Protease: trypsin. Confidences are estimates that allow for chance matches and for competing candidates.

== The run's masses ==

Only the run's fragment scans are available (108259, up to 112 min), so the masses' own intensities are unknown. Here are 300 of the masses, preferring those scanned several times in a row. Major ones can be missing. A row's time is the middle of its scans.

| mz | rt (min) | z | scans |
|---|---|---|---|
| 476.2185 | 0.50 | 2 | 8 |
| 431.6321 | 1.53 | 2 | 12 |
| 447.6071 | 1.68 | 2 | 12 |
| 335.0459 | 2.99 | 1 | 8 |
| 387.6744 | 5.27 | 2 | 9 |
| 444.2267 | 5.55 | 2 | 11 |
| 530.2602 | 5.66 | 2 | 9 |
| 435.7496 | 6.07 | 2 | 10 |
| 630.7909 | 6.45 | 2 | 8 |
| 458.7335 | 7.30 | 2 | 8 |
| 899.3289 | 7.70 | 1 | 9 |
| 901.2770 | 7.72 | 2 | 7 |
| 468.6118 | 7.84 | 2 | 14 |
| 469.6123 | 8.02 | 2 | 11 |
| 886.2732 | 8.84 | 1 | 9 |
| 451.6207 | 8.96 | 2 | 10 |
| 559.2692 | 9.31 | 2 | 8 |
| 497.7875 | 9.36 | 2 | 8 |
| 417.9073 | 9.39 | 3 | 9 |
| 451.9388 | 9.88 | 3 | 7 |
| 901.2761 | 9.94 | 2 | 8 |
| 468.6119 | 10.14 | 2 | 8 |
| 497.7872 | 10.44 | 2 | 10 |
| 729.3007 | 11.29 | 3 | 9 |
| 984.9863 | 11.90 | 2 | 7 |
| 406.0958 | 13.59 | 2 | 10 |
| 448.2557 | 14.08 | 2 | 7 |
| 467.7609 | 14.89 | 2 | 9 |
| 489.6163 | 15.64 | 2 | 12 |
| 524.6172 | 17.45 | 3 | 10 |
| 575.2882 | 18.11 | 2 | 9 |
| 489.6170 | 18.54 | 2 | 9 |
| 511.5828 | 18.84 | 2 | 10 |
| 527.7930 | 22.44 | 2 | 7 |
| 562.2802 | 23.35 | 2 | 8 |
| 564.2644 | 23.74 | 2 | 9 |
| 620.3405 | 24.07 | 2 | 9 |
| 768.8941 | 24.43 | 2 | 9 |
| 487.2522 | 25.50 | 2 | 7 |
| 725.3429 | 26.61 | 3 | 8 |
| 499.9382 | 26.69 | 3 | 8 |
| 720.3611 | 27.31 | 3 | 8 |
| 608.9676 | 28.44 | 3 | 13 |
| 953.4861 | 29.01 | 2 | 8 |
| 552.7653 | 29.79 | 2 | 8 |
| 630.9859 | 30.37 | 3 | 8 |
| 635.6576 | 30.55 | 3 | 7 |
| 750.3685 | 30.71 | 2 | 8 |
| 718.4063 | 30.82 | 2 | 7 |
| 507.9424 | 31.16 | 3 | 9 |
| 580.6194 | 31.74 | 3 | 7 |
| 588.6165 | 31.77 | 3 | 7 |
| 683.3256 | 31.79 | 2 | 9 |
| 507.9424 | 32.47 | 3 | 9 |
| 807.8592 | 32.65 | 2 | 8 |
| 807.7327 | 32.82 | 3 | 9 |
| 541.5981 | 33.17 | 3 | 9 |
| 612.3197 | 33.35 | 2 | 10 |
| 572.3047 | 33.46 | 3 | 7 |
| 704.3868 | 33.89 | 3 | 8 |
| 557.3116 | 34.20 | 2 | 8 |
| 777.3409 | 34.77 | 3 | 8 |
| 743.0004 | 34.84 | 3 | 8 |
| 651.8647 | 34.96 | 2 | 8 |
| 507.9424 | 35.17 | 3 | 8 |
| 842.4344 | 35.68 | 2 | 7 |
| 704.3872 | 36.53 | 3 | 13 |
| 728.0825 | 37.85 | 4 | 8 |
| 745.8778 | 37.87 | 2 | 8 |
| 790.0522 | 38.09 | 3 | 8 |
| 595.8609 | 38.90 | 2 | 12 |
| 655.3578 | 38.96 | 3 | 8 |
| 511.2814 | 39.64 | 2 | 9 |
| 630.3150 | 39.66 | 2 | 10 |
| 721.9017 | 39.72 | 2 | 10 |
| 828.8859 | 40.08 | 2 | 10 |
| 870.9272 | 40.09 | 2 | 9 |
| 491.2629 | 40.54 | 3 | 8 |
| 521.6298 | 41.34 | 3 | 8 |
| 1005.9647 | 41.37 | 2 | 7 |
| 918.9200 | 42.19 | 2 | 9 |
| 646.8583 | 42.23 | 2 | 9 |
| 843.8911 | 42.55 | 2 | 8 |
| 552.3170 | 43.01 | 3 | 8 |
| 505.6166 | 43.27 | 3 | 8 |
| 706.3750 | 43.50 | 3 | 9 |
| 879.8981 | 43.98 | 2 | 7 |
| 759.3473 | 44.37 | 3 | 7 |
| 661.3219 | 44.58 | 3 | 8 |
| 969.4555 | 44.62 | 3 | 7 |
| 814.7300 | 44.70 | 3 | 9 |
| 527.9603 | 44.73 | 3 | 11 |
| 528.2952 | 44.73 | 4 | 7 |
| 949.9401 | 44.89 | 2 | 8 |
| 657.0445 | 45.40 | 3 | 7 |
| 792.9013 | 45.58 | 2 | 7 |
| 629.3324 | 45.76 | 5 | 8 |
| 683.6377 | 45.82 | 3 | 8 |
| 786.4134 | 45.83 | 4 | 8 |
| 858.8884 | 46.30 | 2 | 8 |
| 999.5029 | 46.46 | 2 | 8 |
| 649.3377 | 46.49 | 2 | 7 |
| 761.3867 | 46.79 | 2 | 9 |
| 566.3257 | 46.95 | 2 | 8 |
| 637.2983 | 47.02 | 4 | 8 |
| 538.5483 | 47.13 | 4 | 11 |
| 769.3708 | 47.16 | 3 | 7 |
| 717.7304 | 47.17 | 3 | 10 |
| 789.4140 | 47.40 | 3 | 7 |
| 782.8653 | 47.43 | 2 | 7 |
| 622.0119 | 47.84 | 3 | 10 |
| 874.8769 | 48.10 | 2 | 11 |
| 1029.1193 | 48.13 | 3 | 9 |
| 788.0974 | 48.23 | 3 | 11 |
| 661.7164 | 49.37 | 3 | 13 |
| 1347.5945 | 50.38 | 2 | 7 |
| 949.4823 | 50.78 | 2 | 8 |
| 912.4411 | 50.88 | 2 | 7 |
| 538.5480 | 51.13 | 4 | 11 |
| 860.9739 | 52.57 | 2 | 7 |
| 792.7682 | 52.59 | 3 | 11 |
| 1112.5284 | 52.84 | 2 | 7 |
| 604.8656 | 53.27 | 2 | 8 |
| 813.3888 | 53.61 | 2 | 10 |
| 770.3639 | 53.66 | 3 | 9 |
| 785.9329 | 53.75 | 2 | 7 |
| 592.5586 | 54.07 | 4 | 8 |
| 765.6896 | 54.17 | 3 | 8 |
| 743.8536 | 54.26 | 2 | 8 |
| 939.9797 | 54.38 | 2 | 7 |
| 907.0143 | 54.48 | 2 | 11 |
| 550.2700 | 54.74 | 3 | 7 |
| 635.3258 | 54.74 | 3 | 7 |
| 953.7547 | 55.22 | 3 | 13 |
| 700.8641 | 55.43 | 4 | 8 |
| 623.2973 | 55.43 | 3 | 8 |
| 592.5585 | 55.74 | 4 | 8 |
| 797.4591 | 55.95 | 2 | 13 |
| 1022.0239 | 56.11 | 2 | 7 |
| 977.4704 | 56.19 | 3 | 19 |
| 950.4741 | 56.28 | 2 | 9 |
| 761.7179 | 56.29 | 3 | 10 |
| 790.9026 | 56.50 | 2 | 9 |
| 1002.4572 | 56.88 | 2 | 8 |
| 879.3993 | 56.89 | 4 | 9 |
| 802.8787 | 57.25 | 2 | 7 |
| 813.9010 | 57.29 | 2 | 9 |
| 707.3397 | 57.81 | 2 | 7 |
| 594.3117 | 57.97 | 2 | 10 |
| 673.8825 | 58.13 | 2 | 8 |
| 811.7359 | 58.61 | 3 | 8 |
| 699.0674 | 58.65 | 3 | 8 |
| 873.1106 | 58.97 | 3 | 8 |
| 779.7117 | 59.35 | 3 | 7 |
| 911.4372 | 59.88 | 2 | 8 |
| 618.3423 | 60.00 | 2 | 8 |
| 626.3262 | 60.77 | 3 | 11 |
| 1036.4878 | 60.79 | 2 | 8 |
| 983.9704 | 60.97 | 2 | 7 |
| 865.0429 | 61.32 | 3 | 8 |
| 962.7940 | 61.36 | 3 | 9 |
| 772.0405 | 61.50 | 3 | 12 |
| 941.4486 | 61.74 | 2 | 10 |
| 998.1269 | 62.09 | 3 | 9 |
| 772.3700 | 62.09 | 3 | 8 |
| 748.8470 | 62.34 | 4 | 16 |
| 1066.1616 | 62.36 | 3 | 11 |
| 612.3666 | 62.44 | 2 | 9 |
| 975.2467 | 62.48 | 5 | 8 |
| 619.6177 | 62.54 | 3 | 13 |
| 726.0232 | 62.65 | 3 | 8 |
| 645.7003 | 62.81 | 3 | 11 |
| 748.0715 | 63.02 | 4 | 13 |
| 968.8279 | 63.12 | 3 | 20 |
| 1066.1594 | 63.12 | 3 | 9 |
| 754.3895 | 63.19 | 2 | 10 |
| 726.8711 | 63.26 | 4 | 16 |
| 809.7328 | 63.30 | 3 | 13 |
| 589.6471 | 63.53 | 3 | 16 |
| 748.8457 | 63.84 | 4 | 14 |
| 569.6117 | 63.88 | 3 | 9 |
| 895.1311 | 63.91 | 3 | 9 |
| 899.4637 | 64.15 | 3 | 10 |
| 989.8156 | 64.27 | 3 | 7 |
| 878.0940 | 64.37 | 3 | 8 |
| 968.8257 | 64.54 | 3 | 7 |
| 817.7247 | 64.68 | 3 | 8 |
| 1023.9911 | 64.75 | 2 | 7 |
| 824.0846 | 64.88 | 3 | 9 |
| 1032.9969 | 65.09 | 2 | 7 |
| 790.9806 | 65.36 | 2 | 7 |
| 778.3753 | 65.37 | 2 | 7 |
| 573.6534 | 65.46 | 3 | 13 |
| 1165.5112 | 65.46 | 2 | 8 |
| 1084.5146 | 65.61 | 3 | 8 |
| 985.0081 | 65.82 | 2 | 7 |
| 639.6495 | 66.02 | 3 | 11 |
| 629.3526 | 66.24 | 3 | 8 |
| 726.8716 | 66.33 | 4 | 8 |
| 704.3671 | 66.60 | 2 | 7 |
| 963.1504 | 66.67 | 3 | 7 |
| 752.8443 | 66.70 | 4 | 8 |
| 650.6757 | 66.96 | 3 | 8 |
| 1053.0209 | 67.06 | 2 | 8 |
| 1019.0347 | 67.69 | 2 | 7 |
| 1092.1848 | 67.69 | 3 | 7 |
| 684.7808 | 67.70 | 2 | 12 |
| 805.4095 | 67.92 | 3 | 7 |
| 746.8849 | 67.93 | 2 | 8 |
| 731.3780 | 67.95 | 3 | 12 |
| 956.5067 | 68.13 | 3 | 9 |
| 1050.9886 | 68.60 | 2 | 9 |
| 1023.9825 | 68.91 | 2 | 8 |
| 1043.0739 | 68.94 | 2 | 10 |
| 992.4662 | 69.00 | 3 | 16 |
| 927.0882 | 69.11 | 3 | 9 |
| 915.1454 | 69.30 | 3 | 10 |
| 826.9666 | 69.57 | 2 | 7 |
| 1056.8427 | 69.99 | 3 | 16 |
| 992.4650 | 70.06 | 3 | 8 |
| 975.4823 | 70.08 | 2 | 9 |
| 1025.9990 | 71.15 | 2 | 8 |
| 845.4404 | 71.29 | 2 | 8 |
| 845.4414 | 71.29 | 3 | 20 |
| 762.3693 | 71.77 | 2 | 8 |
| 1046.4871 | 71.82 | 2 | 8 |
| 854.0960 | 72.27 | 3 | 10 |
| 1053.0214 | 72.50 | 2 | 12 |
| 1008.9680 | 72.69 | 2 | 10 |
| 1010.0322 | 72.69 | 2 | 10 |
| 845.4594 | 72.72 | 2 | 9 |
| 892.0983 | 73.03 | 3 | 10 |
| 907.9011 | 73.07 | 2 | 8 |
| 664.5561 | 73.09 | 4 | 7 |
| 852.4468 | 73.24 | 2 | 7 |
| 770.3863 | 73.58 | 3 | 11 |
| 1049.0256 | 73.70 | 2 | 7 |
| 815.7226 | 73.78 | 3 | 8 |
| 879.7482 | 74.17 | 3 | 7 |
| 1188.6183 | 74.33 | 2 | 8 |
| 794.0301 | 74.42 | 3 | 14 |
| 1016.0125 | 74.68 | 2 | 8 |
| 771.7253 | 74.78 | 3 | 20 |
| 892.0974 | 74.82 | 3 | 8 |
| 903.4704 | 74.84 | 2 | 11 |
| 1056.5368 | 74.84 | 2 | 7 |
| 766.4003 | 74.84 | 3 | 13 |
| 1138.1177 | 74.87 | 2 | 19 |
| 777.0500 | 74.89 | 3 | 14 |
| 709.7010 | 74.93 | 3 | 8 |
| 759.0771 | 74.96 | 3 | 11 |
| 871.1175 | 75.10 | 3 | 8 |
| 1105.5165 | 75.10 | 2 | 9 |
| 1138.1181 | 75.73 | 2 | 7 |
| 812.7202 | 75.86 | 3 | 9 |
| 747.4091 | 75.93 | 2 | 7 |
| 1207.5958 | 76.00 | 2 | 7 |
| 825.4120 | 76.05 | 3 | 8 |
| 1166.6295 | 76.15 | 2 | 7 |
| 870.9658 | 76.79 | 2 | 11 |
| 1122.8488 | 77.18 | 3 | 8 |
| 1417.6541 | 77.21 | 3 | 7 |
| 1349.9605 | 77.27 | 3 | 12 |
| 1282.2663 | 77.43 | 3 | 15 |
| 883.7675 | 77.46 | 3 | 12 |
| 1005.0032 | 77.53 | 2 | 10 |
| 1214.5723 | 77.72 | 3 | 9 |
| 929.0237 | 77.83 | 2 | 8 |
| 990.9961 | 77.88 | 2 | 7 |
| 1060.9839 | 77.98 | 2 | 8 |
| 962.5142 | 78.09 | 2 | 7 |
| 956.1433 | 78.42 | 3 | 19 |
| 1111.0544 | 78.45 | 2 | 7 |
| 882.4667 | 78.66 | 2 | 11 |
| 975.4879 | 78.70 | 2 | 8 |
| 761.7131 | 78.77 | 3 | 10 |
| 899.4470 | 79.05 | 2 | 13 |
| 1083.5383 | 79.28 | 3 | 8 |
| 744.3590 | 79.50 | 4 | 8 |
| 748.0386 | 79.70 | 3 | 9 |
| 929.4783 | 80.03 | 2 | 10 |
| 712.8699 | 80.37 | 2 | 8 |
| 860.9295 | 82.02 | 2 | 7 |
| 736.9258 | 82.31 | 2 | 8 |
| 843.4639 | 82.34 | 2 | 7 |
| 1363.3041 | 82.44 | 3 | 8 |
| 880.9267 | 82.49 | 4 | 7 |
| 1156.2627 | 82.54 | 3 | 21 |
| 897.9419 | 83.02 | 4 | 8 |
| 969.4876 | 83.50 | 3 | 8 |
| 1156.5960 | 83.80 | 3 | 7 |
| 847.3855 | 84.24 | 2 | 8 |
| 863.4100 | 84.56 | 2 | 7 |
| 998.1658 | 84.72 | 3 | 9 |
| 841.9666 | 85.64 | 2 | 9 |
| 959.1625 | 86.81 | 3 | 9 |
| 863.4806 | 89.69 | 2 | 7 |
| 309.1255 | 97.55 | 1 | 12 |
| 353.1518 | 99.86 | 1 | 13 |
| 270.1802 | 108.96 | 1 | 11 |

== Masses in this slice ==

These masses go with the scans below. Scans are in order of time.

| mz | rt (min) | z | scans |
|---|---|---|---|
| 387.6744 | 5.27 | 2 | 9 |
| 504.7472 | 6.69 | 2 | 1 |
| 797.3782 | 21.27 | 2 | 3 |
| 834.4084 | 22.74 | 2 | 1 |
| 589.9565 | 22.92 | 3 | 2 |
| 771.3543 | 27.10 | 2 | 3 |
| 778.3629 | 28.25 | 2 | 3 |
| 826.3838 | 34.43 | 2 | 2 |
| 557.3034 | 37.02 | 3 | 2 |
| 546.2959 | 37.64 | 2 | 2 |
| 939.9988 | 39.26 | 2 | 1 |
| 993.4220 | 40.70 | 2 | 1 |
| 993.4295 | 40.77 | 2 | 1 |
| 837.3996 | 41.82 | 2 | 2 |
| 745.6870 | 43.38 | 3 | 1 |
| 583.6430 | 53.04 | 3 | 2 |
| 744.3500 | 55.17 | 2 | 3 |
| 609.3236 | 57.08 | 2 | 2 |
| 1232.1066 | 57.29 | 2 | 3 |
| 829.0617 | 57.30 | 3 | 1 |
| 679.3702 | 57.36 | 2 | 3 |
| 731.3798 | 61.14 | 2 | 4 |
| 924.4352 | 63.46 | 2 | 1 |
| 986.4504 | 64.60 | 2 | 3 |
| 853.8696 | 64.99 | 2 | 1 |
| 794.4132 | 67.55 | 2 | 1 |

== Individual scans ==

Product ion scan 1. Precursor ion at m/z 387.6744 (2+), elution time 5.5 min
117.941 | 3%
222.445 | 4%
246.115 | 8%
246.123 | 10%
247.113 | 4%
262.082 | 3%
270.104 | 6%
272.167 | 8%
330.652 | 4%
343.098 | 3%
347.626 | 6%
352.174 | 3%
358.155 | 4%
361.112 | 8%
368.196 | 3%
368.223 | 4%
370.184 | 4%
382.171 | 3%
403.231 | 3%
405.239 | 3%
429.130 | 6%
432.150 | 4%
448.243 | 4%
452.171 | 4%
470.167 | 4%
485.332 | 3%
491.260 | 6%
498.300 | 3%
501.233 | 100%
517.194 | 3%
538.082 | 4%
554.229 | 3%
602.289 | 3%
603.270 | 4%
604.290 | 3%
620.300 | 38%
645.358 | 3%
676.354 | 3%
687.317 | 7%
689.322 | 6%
Marked peaks: no assignments
Best match: unassigned

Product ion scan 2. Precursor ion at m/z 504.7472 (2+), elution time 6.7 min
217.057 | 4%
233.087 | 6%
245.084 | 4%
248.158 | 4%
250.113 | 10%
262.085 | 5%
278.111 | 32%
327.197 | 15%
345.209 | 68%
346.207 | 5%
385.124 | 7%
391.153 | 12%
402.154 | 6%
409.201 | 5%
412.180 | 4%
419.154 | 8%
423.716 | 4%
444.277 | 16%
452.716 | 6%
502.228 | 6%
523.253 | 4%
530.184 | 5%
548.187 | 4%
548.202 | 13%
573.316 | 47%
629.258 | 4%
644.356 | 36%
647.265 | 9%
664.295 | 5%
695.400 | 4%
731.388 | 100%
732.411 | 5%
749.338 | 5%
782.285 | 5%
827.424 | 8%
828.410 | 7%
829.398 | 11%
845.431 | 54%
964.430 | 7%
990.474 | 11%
Marked peaks: 248.158 -> y2; 250.113 -> a2; 278.111 -> b2; 327.197 -> y3-H2O; 345.209 -> y3; 419.154 -> b4-NH3; 444.277 -> y4; 548.202 -> b5-NH3; 573.316 -> y5; 644.356 -> y6; 647.265 -> b6-NH3; 664.295 -> b6; 731.388 -> y7; 827.424 -> y8-H2O; 828.410 -> y8-NH3; 845.431 -> y8
Best match: YNSAEVPTK 0.99

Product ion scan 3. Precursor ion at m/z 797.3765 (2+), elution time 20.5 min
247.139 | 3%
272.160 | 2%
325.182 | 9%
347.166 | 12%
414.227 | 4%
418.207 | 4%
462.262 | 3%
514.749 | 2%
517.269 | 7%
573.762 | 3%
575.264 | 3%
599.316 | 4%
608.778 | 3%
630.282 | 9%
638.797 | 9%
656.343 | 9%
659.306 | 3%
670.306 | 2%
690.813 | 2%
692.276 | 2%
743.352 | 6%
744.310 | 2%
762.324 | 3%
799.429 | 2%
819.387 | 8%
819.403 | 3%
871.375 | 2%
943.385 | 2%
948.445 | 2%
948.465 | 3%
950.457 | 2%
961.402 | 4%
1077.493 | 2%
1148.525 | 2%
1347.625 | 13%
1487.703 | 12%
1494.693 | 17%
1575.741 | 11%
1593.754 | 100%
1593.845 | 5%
Marked peaks: 247.139 -> b2; 347.166 -> internal-FAQ; 418.207 -> internal-FAQA; 462.262 -> y4; 517.269 -> b5; 599.316 -> y5; 630.282 -> y11-NH3^2+; 638.797 -> y11^2+; 656.343 -> y6; 819.403 -> y7; 948.445 -> y8; 1077.493 -> y9; 1148.525 -> y10; 1347.625 -> y12; 1494.693 -> y13; 1593.754 -> prec
Best match: VFAQAEEYGHSVTR 0.99

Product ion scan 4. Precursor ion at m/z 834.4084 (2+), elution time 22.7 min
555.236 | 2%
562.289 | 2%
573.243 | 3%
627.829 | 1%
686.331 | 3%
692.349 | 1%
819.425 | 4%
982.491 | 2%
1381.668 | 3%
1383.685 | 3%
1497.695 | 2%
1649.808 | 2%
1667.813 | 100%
Marked peaks: 555.236 -> b6-H2O; 562.289 -> y5; 573.243 -> b6; 686.331 -> b7; 819.425 -> y7; 982.491 -> y8; 1497.695 -> y13; 1667.813 -> prec
Best match: GLDESALYKEQTTGR 0.90

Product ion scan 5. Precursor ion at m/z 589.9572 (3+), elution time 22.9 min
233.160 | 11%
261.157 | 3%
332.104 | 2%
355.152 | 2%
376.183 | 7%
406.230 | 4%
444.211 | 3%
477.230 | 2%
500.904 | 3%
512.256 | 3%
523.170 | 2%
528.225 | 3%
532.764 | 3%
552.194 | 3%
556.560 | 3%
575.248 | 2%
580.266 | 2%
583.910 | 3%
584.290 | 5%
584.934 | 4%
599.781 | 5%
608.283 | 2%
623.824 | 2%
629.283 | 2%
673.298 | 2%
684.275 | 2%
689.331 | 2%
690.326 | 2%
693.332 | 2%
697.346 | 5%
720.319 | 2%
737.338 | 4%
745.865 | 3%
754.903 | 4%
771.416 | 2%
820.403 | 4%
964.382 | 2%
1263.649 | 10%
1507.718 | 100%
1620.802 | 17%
Marked peaks: 233.160 -> a2; 261.157 -> b2; 376.183 -> b3; 406.230 -> y4; 584.290 -> prec-NH3^3+; 623.824 -> y12-NH3^2+; 745.865 -> y14-NH3^2+; 820.403 -> y8; 1263.649 -> y12; 1507.718 -> y14; 1620.802 -> y15
Best match: FIDESLDKNSNVTTGK 0.90

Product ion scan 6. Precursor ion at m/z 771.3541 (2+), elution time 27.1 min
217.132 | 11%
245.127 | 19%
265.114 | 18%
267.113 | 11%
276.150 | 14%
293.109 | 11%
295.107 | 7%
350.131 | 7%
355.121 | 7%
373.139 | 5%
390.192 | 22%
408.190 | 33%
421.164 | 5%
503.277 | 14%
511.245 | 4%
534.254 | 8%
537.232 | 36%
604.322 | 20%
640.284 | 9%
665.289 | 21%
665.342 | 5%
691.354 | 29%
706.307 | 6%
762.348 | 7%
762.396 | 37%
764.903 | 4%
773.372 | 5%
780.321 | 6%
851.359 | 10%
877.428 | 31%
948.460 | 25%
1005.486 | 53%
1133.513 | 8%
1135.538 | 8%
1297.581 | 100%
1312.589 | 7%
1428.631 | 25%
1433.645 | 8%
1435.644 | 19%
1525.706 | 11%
Marked peaks: 217.132 -> a2; 245.127 -> b2; 265.114 -> internal-YE-CO; 267.113 -> internal-MY-CO; 276.150 -> y2; 293.109 -> internal-YE; 295.107 -> internal-MY; 350.131 -> internal-YEG; 390.192 -> y3; 408.190 -> b3; 503.277 -> y4; 537.232 -> b4; 604.322 -> y5; 640.284 -> y12-H2O^2+; 665.289 -> b6; 691.354 -> y6; 706.307 -> y13-NH3^2+; 762.348 -> prec-H2O^2+; 762.396 -> y7; 780.321 -> b7; 851.359 -> b8; 877.428 -> y8; 948.460 -> y9; 1005.486 -> y10; 1297.581 -> y12; 1428.631 -> y13
Best match: IMYEGADASTLNEK 0.99

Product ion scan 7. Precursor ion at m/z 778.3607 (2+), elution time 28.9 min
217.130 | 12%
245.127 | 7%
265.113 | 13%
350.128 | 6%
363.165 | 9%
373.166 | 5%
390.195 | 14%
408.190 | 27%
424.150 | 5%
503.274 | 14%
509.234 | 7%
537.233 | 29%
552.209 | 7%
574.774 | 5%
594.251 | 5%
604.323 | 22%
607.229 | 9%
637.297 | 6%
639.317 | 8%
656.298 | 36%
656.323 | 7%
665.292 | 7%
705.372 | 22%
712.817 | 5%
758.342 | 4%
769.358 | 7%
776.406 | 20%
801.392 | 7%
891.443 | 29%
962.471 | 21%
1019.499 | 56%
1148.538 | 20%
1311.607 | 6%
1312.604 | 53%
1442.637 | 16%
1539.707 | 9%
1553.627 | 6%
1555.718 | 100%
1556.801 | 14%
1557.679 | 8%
Marked peaks: no assignments
Best match: none found

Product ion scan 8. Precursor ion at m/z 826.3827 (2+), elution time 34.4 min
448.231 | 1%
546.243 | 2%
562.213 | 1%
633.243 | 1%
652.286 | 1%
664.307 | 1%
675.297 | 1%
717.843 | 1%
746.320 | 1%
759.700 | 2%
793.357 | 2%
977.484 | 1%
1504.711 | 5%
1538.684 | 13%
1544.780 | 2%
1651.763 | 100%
Marked peaks: 546.243 -> y5-NH3; 664.307 -> y6; 675.297 -> b6; 793.357 -> y7; 977.484 -> y9; 1504.711 -> b14; 1538.684 -> y14; 1651.763 -> prec
Best match: IPDGYEAIETDKTAE 0.90

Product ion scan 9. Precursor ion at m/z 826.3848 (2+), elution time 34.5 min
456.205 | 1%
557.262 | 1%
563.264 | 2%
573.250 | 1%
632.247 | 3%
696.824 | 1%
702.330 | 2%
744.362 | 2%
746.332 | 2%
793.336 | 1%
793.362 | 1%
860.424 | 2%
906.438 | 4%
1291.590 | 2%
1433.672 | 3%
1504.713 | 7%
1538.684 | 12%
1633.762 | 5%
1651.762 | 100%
Same precursor as scan 8 and at about the same time. Recurring here: scan 8's b14, y7 and y14.
Marked peaks: 563.264 -> y5; 746.332 -> b7; 793.362 -> y7; 906.438 -> y8; 1433.672 -> b13; 1504.713 -> b14; 1538.684 -> y14; 1651.762 -> prec
Best match: IPDGYEAIETDKTAE 0.90

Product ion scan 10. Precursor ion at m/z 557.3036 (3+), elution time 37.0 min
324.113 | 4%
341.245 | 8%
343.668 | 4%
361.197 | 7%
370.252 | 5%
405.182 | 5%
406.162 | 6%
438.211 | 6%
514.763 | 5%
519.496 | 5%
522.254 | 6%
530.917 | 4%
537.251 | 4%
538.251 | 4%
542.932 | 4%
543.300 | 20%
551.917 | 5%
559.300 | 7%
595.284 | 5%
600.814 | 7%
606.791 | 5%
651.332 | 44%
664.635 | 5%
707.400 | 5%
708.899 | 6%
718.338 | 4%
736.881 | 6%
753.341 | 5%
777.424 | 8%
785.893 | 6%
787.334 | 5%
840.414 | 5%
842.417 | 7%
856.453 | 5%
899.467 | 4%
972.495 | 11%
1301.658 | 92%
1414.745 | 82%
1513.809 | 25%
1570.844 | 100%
Marked peaks: 543.300 -> y9^2+; 559.300 -> y5; 600.814 -> y10^2+; 651.332 -> y11^2+; 777.424 -> y14-NH3^2+; 972.495 -> y8; 1301.658 -> y11; 1414.745 -> y12; 1513.809 -> y13; 1570.844 -> y14
Best match: VGVITDIRQETPDVK 0.99

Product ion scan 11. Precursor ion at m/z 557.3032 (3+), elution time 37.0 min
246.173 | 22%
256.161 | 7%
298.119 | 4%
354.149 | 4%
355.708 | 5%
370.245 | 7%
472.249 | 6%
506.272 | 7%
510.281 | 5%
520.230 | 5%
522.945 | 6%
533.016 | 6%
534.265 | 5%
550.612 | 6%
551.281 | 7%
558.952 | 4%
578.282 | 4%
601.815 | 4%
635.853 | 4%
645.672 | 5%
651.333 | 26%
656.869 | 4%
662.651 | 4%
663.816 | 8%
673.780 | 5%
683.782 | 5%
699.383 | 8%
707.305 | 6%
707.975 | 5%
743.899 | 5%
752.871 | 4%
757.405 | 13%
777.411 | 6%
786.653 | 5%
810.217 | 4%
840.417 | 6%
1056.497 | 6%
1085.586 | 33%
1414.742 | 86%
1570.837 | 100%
Same precursor as scan 10 and at about the same time. Recurring here: scan 10's y11^2+, y12 and y14.
Marked peaks: 256.161 -> b3; 472.249 -> y12^3+; 651.333 -> y11^2+; 757.405 -> y13^2+; 777.411 -> y14-NH3^2+; 1085.586 -> y9; 1414.742 -> y12; 1570.837 -> y14
Best match: VGVITDIRQETPDVK 0.90

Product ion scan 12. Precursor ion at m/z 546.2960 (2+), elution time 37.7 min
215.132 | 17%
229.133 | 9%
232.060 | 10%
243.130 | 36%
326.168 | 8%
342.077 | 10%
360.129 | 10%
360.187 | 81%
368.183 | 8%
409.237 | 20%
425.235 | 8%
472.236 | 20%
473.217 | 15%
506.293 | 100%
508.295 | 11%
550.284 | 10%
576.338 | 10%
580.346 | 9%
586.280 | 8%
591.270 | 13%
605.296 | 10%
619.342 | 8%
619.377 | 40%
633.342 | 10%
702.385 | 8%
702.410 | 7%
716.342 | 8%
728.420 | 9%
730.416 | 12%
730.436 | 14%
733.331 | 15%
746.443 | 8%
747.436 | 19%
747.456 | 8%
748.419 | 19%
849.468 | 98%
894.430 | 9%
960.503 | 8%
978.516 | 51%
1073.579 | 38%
Marked peaks: 243.130 -> b2; 326.168 -> b3-H2O; 360.187 -> internal-PYV; 409.237 -> y3; 425.235 -> y7^2+; 473.217 -> b4; 506.293 -> y4; 619.377 -> y5; 730.416 -> y6-H2O; 748.419 -> y6; 849.468 -> y7; 960.503 -> y8-H2O; 978.516 -> y8
Best match: IETEIPYVK 0.99

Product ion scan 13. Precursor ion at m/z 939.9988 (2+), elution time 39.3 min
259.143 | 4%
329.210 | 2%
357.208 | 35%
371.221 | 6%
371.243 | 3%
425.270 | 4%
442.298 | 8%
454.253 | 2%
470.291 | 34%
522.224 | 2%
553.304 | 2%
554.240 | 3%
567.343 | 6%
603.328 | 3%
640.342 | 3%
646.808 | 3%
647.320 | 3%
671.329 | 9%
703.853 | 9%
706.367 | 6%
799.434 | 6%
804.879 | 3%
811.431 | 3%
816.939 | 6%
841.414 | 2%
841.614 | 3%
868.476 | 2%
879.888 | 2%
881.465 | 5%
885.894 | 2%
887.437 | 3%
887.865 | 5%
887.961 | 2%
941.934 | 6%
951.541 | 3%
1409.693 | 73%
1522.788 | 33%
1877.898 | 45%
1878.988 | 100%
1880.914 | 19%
Marked peaks: 357.208 -> b4; 470.291 -> b5; 567.343 -> b6; 671.329 -> y6; 799.434 -> y7; 811.431 -> y15^2+; 816.939 -> b16^2+; 881.465 -> b17^2+; 887.961 -> y17-NH3^2+; 951.541 -> b10; 1409.693 -> y13; 1522.788 -> y14; 1878.988 -> prec
Best match: SGIVLPGQAQEKPQQAEV 0.99

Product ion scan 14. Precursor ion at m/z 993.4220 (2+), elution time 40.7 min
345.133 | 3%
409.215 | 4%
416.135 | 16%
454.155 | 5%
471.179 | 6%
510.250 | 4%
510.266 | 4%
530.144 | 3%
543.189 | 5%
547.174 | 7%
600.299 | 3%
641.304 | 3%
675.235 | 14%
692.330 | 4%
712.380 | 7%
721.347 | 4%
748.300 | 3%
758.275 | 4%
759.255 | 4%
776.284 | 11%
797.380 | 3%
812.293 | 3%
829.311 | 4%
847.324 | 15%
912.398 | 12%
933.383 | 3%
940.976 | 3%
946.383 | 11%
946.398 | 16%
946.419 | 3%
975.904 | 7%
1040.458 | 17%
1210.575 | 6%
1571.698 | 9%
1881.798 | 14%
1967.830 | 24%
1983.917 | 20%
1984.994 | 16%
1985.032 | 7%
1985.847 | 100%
Marked peaks: 409.215 -> y3; 416.135 -> b4; 510.266 -> y4; 530.144 -> b5-NH3; 547.174 -> b5; 675.235 -> b6; 758.275 -> b7-H2O; 759.255 -> b7-NH3; 776.284 -> b7; 797.380 -> y7; 829.311 -> b8-H2O; 847.324 -> b8; 912.398 -> y8; 946.398 -> b9; 1040.458 -> y9; 1210.575 -> y11; 1985.847 -> prec
Best match: DGNEMQTAVQDGTETSFR 0.99

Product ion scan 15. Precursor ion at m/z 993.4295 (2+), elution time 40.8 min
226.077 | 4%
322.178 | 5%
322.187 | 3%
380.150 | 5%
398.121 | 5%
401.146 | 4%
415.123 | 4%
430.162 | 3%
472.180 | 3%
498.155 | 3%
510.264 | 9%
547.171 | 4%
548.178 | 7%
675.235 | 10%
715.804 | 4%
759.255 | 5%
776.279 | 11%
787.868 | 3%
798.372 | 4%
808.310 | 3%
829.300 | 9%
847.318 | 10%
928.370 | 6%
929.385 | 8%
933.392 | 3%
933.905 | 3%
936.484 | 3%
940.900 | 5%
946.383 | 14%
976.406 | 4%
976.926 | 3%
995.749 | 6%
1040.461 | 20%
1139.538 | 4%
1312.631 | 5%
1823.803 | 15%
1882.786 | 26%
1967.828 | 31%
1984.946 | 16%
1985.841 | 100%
Same precursor as scan 14 and at about the same time. The peaks in common include that scan's b5, b6, b7, b8, b9, y4 and y9.
Marked peaks: 322.187 -> y2; 398.121 -> b4-H2O; 510.264 -> y4; 547.171 -> b5; 675.235 -> b6; 759.255 -> b7-NH3; 776.279 -> b7; 829.300 -> b8-H2O; 847.318 -> b8; 928.370 -> b9-H2O; 946.383 -> b9; 1040.461 -> y9; 1139.538 -> y10; 1985.841 -> prec
Best match: DGNEMQTAVQDGTETSFR 0.90

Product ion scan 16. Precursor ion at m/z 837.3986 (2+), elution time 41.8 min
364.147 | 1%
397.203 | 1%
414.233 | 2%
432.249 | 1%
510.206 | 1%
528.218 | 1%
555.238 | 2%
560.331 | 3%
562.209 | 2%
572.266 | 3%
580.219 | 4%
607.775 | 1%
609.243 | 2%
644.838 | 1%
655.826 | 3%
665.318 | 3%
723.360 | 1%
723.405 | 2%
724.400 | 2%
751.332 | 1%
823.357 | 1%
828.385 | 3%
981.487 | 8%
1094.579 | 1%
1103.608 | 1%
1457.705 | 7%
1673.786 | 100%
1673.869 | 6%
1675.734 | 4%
Marked peaks: 364.147 -> b3; 562.209 -> b5-H2O; 580.219 -> b5; 655.826 -> y11^2+; 828.385 -> prec-H2O^2+; 981.487 -> y8; 1094.579 -> y9; 1457.705 -> y12; 1673.786 -> prec
Best match: SEFDTLAEYKEDVK 0.80

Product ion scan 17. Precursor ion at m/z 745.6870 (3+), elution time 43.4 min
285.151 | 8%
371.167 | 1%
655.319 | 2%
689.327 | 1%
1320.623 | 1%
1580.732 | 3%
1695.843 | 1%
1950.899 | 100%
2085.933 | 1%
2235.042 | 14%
Marked peaks: 285.151 -> b3; 655.319 -> b6; 1580.732 -> y16; 1950.899 -> y19
Best match: NGIPC[Carbamidomethyl]IGFGPGAEAQAHAPNEK 0.60

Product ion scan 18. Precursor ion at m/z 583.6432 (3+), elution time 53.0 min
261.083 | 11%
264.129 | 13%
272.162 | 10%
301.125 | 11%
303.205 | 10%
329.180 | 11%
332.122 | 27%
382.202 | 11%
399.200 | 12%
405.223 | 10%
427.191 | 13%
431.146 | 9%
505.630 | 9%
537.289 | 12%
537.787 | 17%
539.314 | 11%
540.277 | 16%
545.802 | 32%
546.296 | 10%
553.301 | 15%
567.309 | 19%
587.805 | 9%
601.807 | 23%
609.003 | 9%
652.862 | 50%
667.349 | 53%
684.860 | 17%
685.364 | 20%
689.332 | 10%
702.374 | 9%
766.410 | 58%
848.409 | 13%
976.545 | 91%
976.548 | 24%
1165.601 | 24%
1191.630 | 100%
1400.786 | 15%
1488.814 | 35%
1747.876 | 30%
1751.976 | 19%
Marked peaks: 261.083 -> b2; 303.205 -> y2; 329.180 -> internal-ITN; 332.122 -> b3; 427.191 -> b4-H2O; 537.289 -> y9-NH3^2+; 540.277 -> b5-H2O; 545.802 -> y9^2+; 553.301 -> y4; 587.805 -> y10-NH3^2+; 652.862 -> y11^2+; 667.349 -> y5; 766.410 -> y6; 976.548 -> y8; 1191.630 -> y10; 1400.786 -> y12-NH3; 1488.814 -> y13
Best match: EMALITNPIVNSYKR 0.98

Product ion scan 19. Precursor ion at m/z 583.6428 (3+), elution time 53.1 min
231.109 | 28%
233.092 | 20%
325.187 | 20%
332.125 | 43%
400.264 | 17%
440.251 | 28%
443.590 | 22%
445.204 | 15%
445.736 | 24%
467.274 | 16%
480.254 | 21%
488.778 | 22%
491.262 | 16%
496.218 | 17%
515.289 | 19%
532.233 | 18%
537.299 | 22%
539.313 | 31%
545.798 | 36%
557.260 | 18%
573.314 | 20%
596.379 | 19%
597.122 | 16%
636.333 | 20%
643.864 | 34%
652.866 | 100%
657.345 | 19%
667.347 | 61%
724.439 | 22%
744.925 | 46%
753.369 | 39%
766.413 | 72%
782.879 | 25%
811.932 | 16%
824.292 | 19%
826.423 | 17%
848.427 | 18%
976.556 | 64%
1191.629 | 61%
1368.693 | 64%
Same precursor as scan 18 and at about the same time. Recurring here: that scan's b3, y5, y6, y8, y9^2+, y10 and y11^2+.
Marked peaks: 233.092 -> a2; 325.187 -> internal-NPI; 332.125 -> b3; 440.251 -> y7^2+; 445.204 -> b4; 488.778 -> y8^2+; 545.798 -> y9^2+; 643.864 -> y11-H2O^2+; 652.866 -> y11^2+; 667.347 -> y5; 744.925 -> y13^2+; 766.413 -> y6; 976.556 -> y8; 1191.629 -> y10
Best match: EMALITNPIVNSYKR 0.98

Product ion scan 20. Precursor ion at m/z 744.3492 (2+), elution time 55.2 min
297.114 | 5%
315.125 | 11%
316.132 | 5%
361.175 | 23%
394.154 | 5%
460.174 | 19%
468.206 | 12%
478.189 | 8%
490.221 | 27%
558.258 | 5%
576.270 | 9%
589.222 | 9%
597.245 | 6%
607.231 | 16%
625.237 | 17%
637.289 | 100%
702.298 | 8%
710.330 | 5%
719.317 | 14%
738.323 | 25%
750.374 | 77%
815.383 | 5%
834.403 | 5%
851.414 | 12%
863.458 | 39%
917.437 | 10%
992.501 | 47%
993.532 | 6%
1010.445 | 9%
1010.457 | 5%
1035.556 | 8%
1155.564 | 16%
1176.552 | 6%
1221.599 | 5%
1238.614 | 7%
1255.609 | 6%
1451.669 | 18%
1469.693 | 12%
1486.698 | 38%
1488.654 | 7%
Marked peaks: 315.125 -> b4-H2O; 361.175 -> y3; 478.189 -> b5-H2O; 490.221 -> y4; 597.245 -> a6; 607.231 -> b6-H2O; 625.237 -> b6; 637.289 -> y5; 710.330 -> a7; 738.323 -> b7; 750.374 -> y6; 851.414 -> b8; 863.458 -> y7; 992.501 -> y8; 1155.564 -> y9; 1238.614 -> y10-H2O
Best match: GSSTYELIFEDAR 0.99

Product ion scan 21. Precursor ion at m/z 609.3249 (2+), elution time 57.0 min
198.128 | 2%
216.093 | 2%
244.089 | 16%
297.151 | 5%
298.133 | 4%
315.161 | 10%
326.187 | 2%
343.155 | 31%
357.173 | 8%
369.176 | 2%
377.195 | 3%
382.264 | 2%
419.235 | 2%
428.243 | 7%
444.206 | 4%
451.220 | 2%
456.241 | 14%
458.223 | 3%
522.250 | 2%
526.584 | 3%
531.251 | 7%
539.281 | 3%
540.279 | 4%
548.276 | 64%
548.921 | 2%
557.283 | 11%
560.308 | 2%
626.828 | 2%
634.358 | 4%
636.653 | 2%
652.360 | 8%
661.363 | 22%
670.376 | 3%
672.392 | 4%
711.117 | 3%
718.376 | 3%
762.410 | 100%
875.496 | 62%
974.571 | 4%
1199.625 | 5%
Marked peaks: 216.093 -> a3; 244.089 -> b3; 343.155 -> b4; 451.220 -> y3; 456.241 -> b5; 531.251 -> y4-NH3; 539.281 -> b6-H2O; 548.276 -> y4; 557.283 -> b6; 652.360 -> b7-H2O; 661.363 -> y5; 670.376 -> b7; 762.410 -> y6; 875.496 -> y7; 974.571 -> y8
Best match: GGEVITIPRFE 0.99

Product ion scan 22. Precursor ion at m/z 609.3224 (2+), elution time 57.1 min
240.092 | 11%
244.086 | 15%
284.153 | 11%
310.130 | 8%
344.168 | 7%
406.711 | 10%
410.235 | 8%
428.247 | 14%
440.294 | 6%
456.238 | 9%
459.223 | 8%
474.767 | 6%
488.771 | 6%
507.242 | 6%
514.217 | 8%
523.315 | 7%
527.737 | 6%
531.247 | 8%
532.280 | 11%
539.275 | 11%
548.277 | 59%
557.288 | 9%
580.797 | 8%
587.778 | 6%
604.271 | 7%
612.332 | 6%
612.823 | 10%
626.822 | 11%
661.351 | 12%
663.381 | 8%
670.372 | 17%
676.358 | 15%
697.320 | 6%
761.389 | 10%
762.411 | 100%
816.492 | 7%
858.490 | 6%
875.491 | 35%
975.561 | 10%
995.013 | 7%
The same precursor as scan 21 and at about the same time. Recurring here: that scan's b5, b6, b7, y4, y6 and y7.
Marked peaks: 428.247 -> a5; 456.238 -> b5; 531.247 -> y4-NH3; 539.275 -> b6-H2O; 548.277 -> y4; 557.288 -> b6; 670.372 -> b7; 762.411 -> y6; 875.491 -> y7
Best match: GGEVITIPRFE 0.90

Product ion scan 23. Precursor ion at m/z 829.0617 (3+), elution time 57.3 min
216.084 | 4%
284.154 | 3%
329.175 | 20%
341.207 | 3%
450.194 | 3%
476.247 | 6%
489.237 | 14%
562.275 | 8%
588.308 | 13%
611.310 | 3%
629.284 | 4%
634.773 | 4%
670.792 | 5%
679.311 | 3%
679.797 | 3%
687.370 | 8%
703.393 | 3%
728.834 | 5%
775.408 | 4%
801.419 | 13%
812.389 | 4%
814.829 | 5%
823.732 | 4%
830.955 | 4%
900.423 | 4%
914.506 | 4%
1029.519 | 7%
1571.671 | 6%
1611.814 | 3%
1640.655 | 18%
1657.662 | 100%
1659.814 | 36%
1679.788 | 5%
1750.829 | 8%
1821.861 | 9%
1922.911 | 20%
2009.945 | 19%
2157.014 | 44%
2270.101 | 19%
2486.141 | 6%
Marked peaks: 476.247 -> b4; 489.237 -> y4; 588.308 -> y5; 687.370 -> y6; 801.419 -> y7; 914.506 -> y8; 1029.519 -> y9; 1679.788 -> y15; 1750.829 -> y16; 1821.861 -> y17; 1922.911 -> y18; 2009.945 -> y19; 2157.014 -> y20; 2270.101 -> y21
Best match: SQIFSTAADNQTAVDINVVQGER + a sodium ion in place of a proton (+21.982 Da) (site open) 0.90

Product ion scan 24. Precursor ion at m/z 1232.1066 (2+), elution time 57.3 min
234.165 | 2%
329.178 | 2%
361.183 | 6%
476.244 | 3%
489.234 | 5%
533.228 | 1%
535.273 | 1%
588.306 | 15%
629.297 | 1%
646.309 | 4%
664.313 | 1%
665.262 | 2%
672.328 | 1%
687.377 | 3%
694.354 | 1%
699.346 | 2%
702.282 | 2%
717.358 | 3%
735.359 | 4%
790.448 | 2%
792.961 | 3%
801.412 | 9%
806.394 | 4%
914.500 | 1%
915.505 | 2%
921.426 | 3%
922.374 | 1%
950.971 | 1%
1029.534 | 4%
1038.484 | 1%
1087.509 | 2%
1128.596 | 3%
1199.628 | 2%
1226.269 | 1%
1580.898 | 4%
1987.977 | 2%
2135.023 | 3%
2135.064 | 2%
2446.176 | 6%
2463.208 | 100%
Relative to scan 23, this peptide measures about 21.96 Da lighter. The peaks in common include scan 23's b4, y4, y5, y6, y7, y8 and y9. Shifted by that mass: that scan's y19 to 1987.977, y20 to 2135.023.
Marked peaks: 329.178 -> b3; 361.183 -> y3; 476.244 -> b4; 489.234 -> y4; 588.306 -> y5; 646.309 -> b6-H2O; 664.313 -> b6; 687.377 -> y6; 717.358 -> b7-H2O; 735.359 -> b7; 801.412 -> y7; 806.394 -> b8; 914.500 -> y8; 921.426 -> b9; 950.971 -> y18^2+; 1029.534 -> y9; 1128.596 -> y10; 1199.628 -> y11; 1987.977 -> y19; 2135.023 -> y20; 2463.208 -> prec
Best match: SQIFSTAADNQTAVDINVVQGER 0.99

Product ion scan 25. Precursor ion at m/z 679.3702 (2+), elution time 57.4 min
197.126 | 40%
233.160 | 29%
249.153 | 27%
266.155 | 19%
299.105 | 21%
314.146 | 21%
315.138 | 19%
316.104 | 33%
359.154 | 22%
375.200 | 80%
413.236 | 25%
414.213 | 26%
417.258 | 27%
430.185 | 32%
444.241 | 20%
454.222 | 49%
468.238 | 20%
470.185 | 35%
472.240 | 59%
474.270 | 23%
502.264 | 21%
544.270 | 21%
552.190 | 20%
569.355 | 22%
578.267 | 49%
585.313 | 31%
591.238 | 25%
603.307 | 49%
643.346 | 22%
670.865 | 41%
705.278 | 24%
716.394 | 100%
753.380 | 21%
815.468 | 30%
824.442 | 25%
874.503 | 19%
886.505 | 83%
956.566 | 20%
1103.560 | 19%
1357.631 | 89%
Marked peaks: 197.126 -> internal-VP; 359.154 -> b4; 375.200 -> y3; 413.236 -> internal-AVIE; 444.241 -> a5; 454.222 -> b5-H2O; 472.240 -> b5; 474.270 -> y4; 585.313 -> y5-H2O; 603.307 -> y5; 670.865 -> prec-NH3^2+; 716.394 -> y6; 815.468 -> y7; 886.505 -> y8
Best match: ADATIAVIEVPMK 0.99

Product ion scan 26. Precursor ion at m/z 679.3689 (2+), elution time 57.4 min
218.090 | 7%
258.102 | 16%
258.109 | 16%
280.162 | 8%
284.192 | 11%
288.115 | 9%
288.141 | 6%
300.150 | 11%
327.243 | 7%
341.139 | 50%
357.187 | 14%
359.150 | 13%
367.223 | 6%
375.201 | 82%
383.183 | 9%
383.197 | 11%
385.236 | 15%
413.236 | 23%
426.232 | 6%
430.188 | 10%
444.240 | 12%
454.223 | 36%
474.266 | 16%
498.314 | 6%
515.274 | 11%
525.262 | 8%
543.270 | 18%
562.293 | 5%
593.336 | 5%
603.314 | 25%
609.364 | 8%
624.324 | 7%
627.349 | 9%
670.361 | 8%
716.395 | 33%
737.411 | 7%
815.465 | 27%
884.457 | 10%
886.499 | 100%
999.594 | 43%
The same precursor as scan 25 and at about the same time. Shared peaks include that scan's b4, y3, y4, y5, y6, y7 and y8.
Marked peaks: 258.109 -> b3; 284.192 -> internal-IAV; 288.115 -> internal-DAT; 341.139 -> b4-H2O; 359.150 -> b4; 375.201 -> y3; 413.236 -> internal-AVIE; 454.223 -> b5-H2O; 474.266 -> y4; 515.274 -> a6; 525.262 -> b6-H2O; 543.270 -> b6; 603.314 -> y5; 624.324 -> b7-H2O; 670.361 -> prec-H2O^2+; 716.395 -> y6; 737.411 -> b8-H2O; 815.465 -> y7; 884.457 -> b9; 886.499 -> y8; 999.594 -> y9
Best match: ADATIAVIEVPMK 0.99

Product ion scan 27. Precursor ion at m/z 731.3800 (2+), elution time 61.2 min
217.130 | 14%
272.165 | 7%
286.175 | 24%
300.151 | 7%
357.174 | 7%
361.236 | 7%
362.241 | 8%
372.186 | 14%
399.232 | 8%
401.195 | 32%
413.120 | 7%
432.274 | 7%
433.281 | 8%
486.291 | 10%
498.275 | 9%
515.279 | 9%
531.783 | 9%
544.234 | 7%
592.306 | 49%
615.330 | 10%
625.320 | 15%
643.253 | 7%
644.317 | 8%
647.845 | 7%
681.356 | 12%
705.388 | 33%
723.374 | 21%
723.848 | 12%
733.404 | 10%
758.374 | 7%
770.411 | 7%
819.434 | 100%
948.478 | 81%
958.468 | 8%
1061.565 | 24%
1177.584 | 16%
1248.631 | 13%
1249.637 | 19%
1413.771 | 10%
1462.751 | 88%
Marked peaks: 286.175 -> b3; 300.151 -> internal-LAD; 357.174 -> internal-LEN; 361.236 -> y3; 401.195 -> b4; 432.274 -> y4; 592.306 -> y5; 625.320 -> b6-H2O; 705.388 -> y6; 819.434 -> y7; 948.478 -> y8; 1061.565 -> y9
Best match: TLADLENIC[Carbamidomethyl]ATLK 0.99

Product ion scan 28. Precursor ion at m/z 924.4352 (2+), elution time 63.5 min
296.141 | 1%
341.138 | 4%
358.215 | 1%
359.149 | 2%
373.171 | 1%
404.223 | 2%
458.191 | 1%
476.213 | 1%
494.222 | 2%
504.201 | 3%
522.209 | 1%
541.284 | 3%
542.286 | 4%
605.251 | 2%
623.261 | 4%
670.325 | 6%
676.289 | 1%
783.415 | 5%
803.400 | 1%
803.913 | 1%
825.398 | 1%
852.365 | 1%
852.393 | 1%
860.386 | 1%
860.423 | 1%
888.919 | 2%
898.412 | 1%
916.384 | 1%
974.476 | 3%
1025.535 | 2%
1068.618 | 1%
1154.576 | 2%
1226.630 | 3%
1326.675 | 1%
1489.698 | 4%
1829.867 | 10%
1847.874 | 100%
Marked peaks: 341.138 -> b4-H2O; 359.149 -> b4; 404.223 -> y3; 494.222 -> a5; 504.201 -> b5-H2O; 522.209 -> b5; 541.284 -> y4; 605.251 -> b6-H2O; 623.261 -> b6; 670.325 -> y5; 676.289 -> b7-H2O; 783.415 -> y6; 860.423 -> y14^2+; 888.919 -> y15^2+; 1025.535 -> y8; 1154.576 -> y9; 1326.675 -> y11; 1489.698 -> y12; 1847.874 -> prec
Best match: AGTEYTAEELIEHWAK 0.99

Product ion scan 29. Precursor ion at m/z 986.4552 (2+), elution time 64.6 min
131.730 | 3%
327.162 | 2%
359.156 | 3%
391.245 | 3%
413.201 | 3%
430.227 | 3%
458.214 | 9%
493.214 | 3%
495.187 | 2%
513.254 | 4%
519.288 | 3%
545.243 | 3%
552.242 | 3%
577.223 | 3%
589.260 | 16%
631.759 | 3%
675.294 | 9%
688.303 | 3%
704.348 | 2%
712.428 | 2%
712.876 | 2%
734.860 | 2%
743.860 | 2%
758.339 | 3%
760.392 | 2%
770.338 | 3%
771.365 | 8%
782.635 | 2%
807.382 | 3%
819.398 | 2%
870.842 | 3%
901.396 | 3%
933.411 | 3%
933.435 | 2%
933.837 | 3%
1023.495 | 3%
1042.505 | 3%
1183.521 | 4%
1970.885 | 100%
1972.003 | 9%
Marked peaks: 359.156 -> b4; 391.245 -> y3; 519.288 -> y5; 589.260 -> b6; 771.365 -> b8-H2O; 807.382 -> y14^2+; 1023.495 -> y9; 1183.521 -> y10
Best match: ATGEVMSIC[Carbamidomethyl]NNFEGALMK 0.75

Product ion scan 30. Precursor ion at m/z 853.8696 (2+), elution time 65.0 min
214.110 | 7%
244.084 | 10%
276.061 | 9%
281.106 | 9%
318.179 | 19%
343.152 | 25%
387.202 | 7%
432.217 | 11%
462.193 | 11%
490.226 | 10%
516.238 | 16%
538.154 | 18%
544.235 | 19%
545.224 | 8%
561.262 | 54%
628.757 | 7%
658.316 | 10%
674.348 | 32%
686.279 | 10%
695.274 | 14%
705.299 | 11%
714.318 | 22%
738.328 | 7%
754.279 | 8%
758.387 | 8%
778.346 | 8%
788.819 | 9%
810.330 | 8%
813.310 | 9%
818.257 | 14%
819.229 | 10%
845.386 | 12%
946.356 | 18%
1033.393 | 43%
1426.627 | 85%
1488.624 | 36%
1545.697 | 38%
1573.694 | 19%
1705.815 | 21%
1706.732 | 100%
Marked peaks: 276.061 -> internal-DC[Carbamidomethyl]; 281.106 -> y2; 318.179 -> b3; 432.217 -> b4; 490.226 -> internal-FVNE; 538.154 -> y4-H2O; 544.235 -> b5-NH3; 561.262 -> b5; 674.348 -> b6; 686.279 -> y11-H2O^2+; 695.274 -> y11^2+; 705.299 -> b12-NH3^2+; 778.346 -> b13-H2O^2+; 818.257 -> y6; 946.356 -> y7; 1033.393 -> y8; 1426.627 -> b12; 1488.624 -> y12; 1545.697 -> a13; 1573.694 -> b13; 1706.732 -> prec
Best match: AFVNEISKFDC[Carbamidomethyl]DFD 0.99

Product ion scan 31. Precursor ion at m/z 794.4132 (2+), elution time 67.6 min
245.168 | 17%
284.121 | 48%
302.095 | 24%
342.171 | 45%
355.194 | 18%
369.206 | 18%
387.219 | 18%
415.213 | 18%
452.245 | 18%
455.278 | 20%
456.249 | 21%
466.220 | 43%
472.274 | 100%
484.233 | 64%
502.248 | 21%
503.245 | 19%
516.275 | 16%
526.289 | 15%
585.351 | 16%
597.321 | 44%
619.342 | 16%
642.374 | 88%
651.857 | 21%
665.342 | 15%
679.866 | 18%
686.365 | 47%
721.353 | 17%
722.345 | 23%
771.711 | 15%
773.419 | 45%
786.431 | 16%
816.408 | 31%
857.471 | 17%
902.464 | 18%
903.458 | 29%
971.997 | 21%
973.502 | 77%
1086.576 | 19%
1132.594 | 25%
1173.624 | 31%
Marked peaks: 284.121 -> b3-H2O; 387.219 -> y7^2+; 415.213 -> b4; 472.274 -> y4; 484.233 -> b5-H2O; 502.248 -> b5; 585.351 -> y5; 597.321 -> b6-H2O; 642.374 -> y6; 686.365 -> b7; 773.419 -> y7; 902.464 -> y8; 973.502 -> y9; 1086.576 -> y10; 1173.624 -> y11
Best match: ETALSLAEMGLPVEK 0.99

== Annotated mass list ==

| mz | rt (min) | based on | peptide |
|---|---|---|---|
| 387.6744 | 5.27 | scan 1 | unknown |
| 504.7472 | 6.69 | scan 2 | YNSAEVPTK |
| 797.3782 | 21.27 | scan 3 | VFAQAEEYGHSVTR |
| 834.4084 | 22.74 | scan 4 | GLDESALYKEQTTGR |
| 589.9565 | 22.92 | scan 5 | FIDESLDKNSNVTTGK |
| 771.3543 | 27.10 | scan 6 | IMYEGADASTLNEK |
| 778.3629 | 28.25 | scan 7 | unknown |
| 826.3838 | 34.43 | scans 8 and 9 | IPDGYEAIETDKTAE |
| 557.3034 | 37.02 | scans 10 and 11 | VGVITDIRQETPDVK |
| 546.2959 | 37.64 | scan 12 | IETEIPYVK |
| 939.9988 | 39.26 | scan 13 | SGIVLPGQAQEKPQQAEV |
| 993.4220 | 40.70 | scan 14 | DGNEMQTAVQDGTETSFR |
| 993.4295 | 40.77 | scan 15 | DGNEMQTAVQDGTETSFR |
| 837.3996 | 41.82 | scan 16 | SEFDTLAEYKEDVK (uncertain) |
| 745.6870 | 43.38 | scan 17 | NGIPC[Carbamidomethyl]IGFGPGAEAQAHAPNEK (uncertain) |
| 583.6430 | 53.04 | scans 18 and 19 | EMALITNPIVNSYKR |
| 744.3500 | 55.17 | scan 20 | GSSTYELIFEDAR |
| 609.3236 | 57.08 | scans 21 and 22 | GGEVITIPRFE |
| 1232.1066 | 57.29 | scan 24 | SQIFSTAADNQTAVDINVVQGER |
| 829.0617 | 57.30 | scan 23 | SQIFSTAADNQTAVDINVVQGER with a sodium ion in place of a proton (+21.982 Da); the site is not settled |
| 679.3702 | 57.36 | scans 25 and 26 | ADATIAVIEVPMK |
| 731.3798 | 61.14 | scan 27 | TLADLENIC[Carbamidomethyl]ATLK |
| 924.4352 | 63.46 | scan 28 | AGTEYTAEELIEHWAK |
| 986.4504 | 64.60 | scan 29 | ATGEVMSIC[Carbamidomethyl]NNFEGALMK (uncertain) |
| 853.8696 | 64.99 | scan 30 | AFVNEISKFDC[Carbamidomethyl]DFD |
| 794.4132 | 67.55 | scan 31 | ETALSLAEMGLPVEK |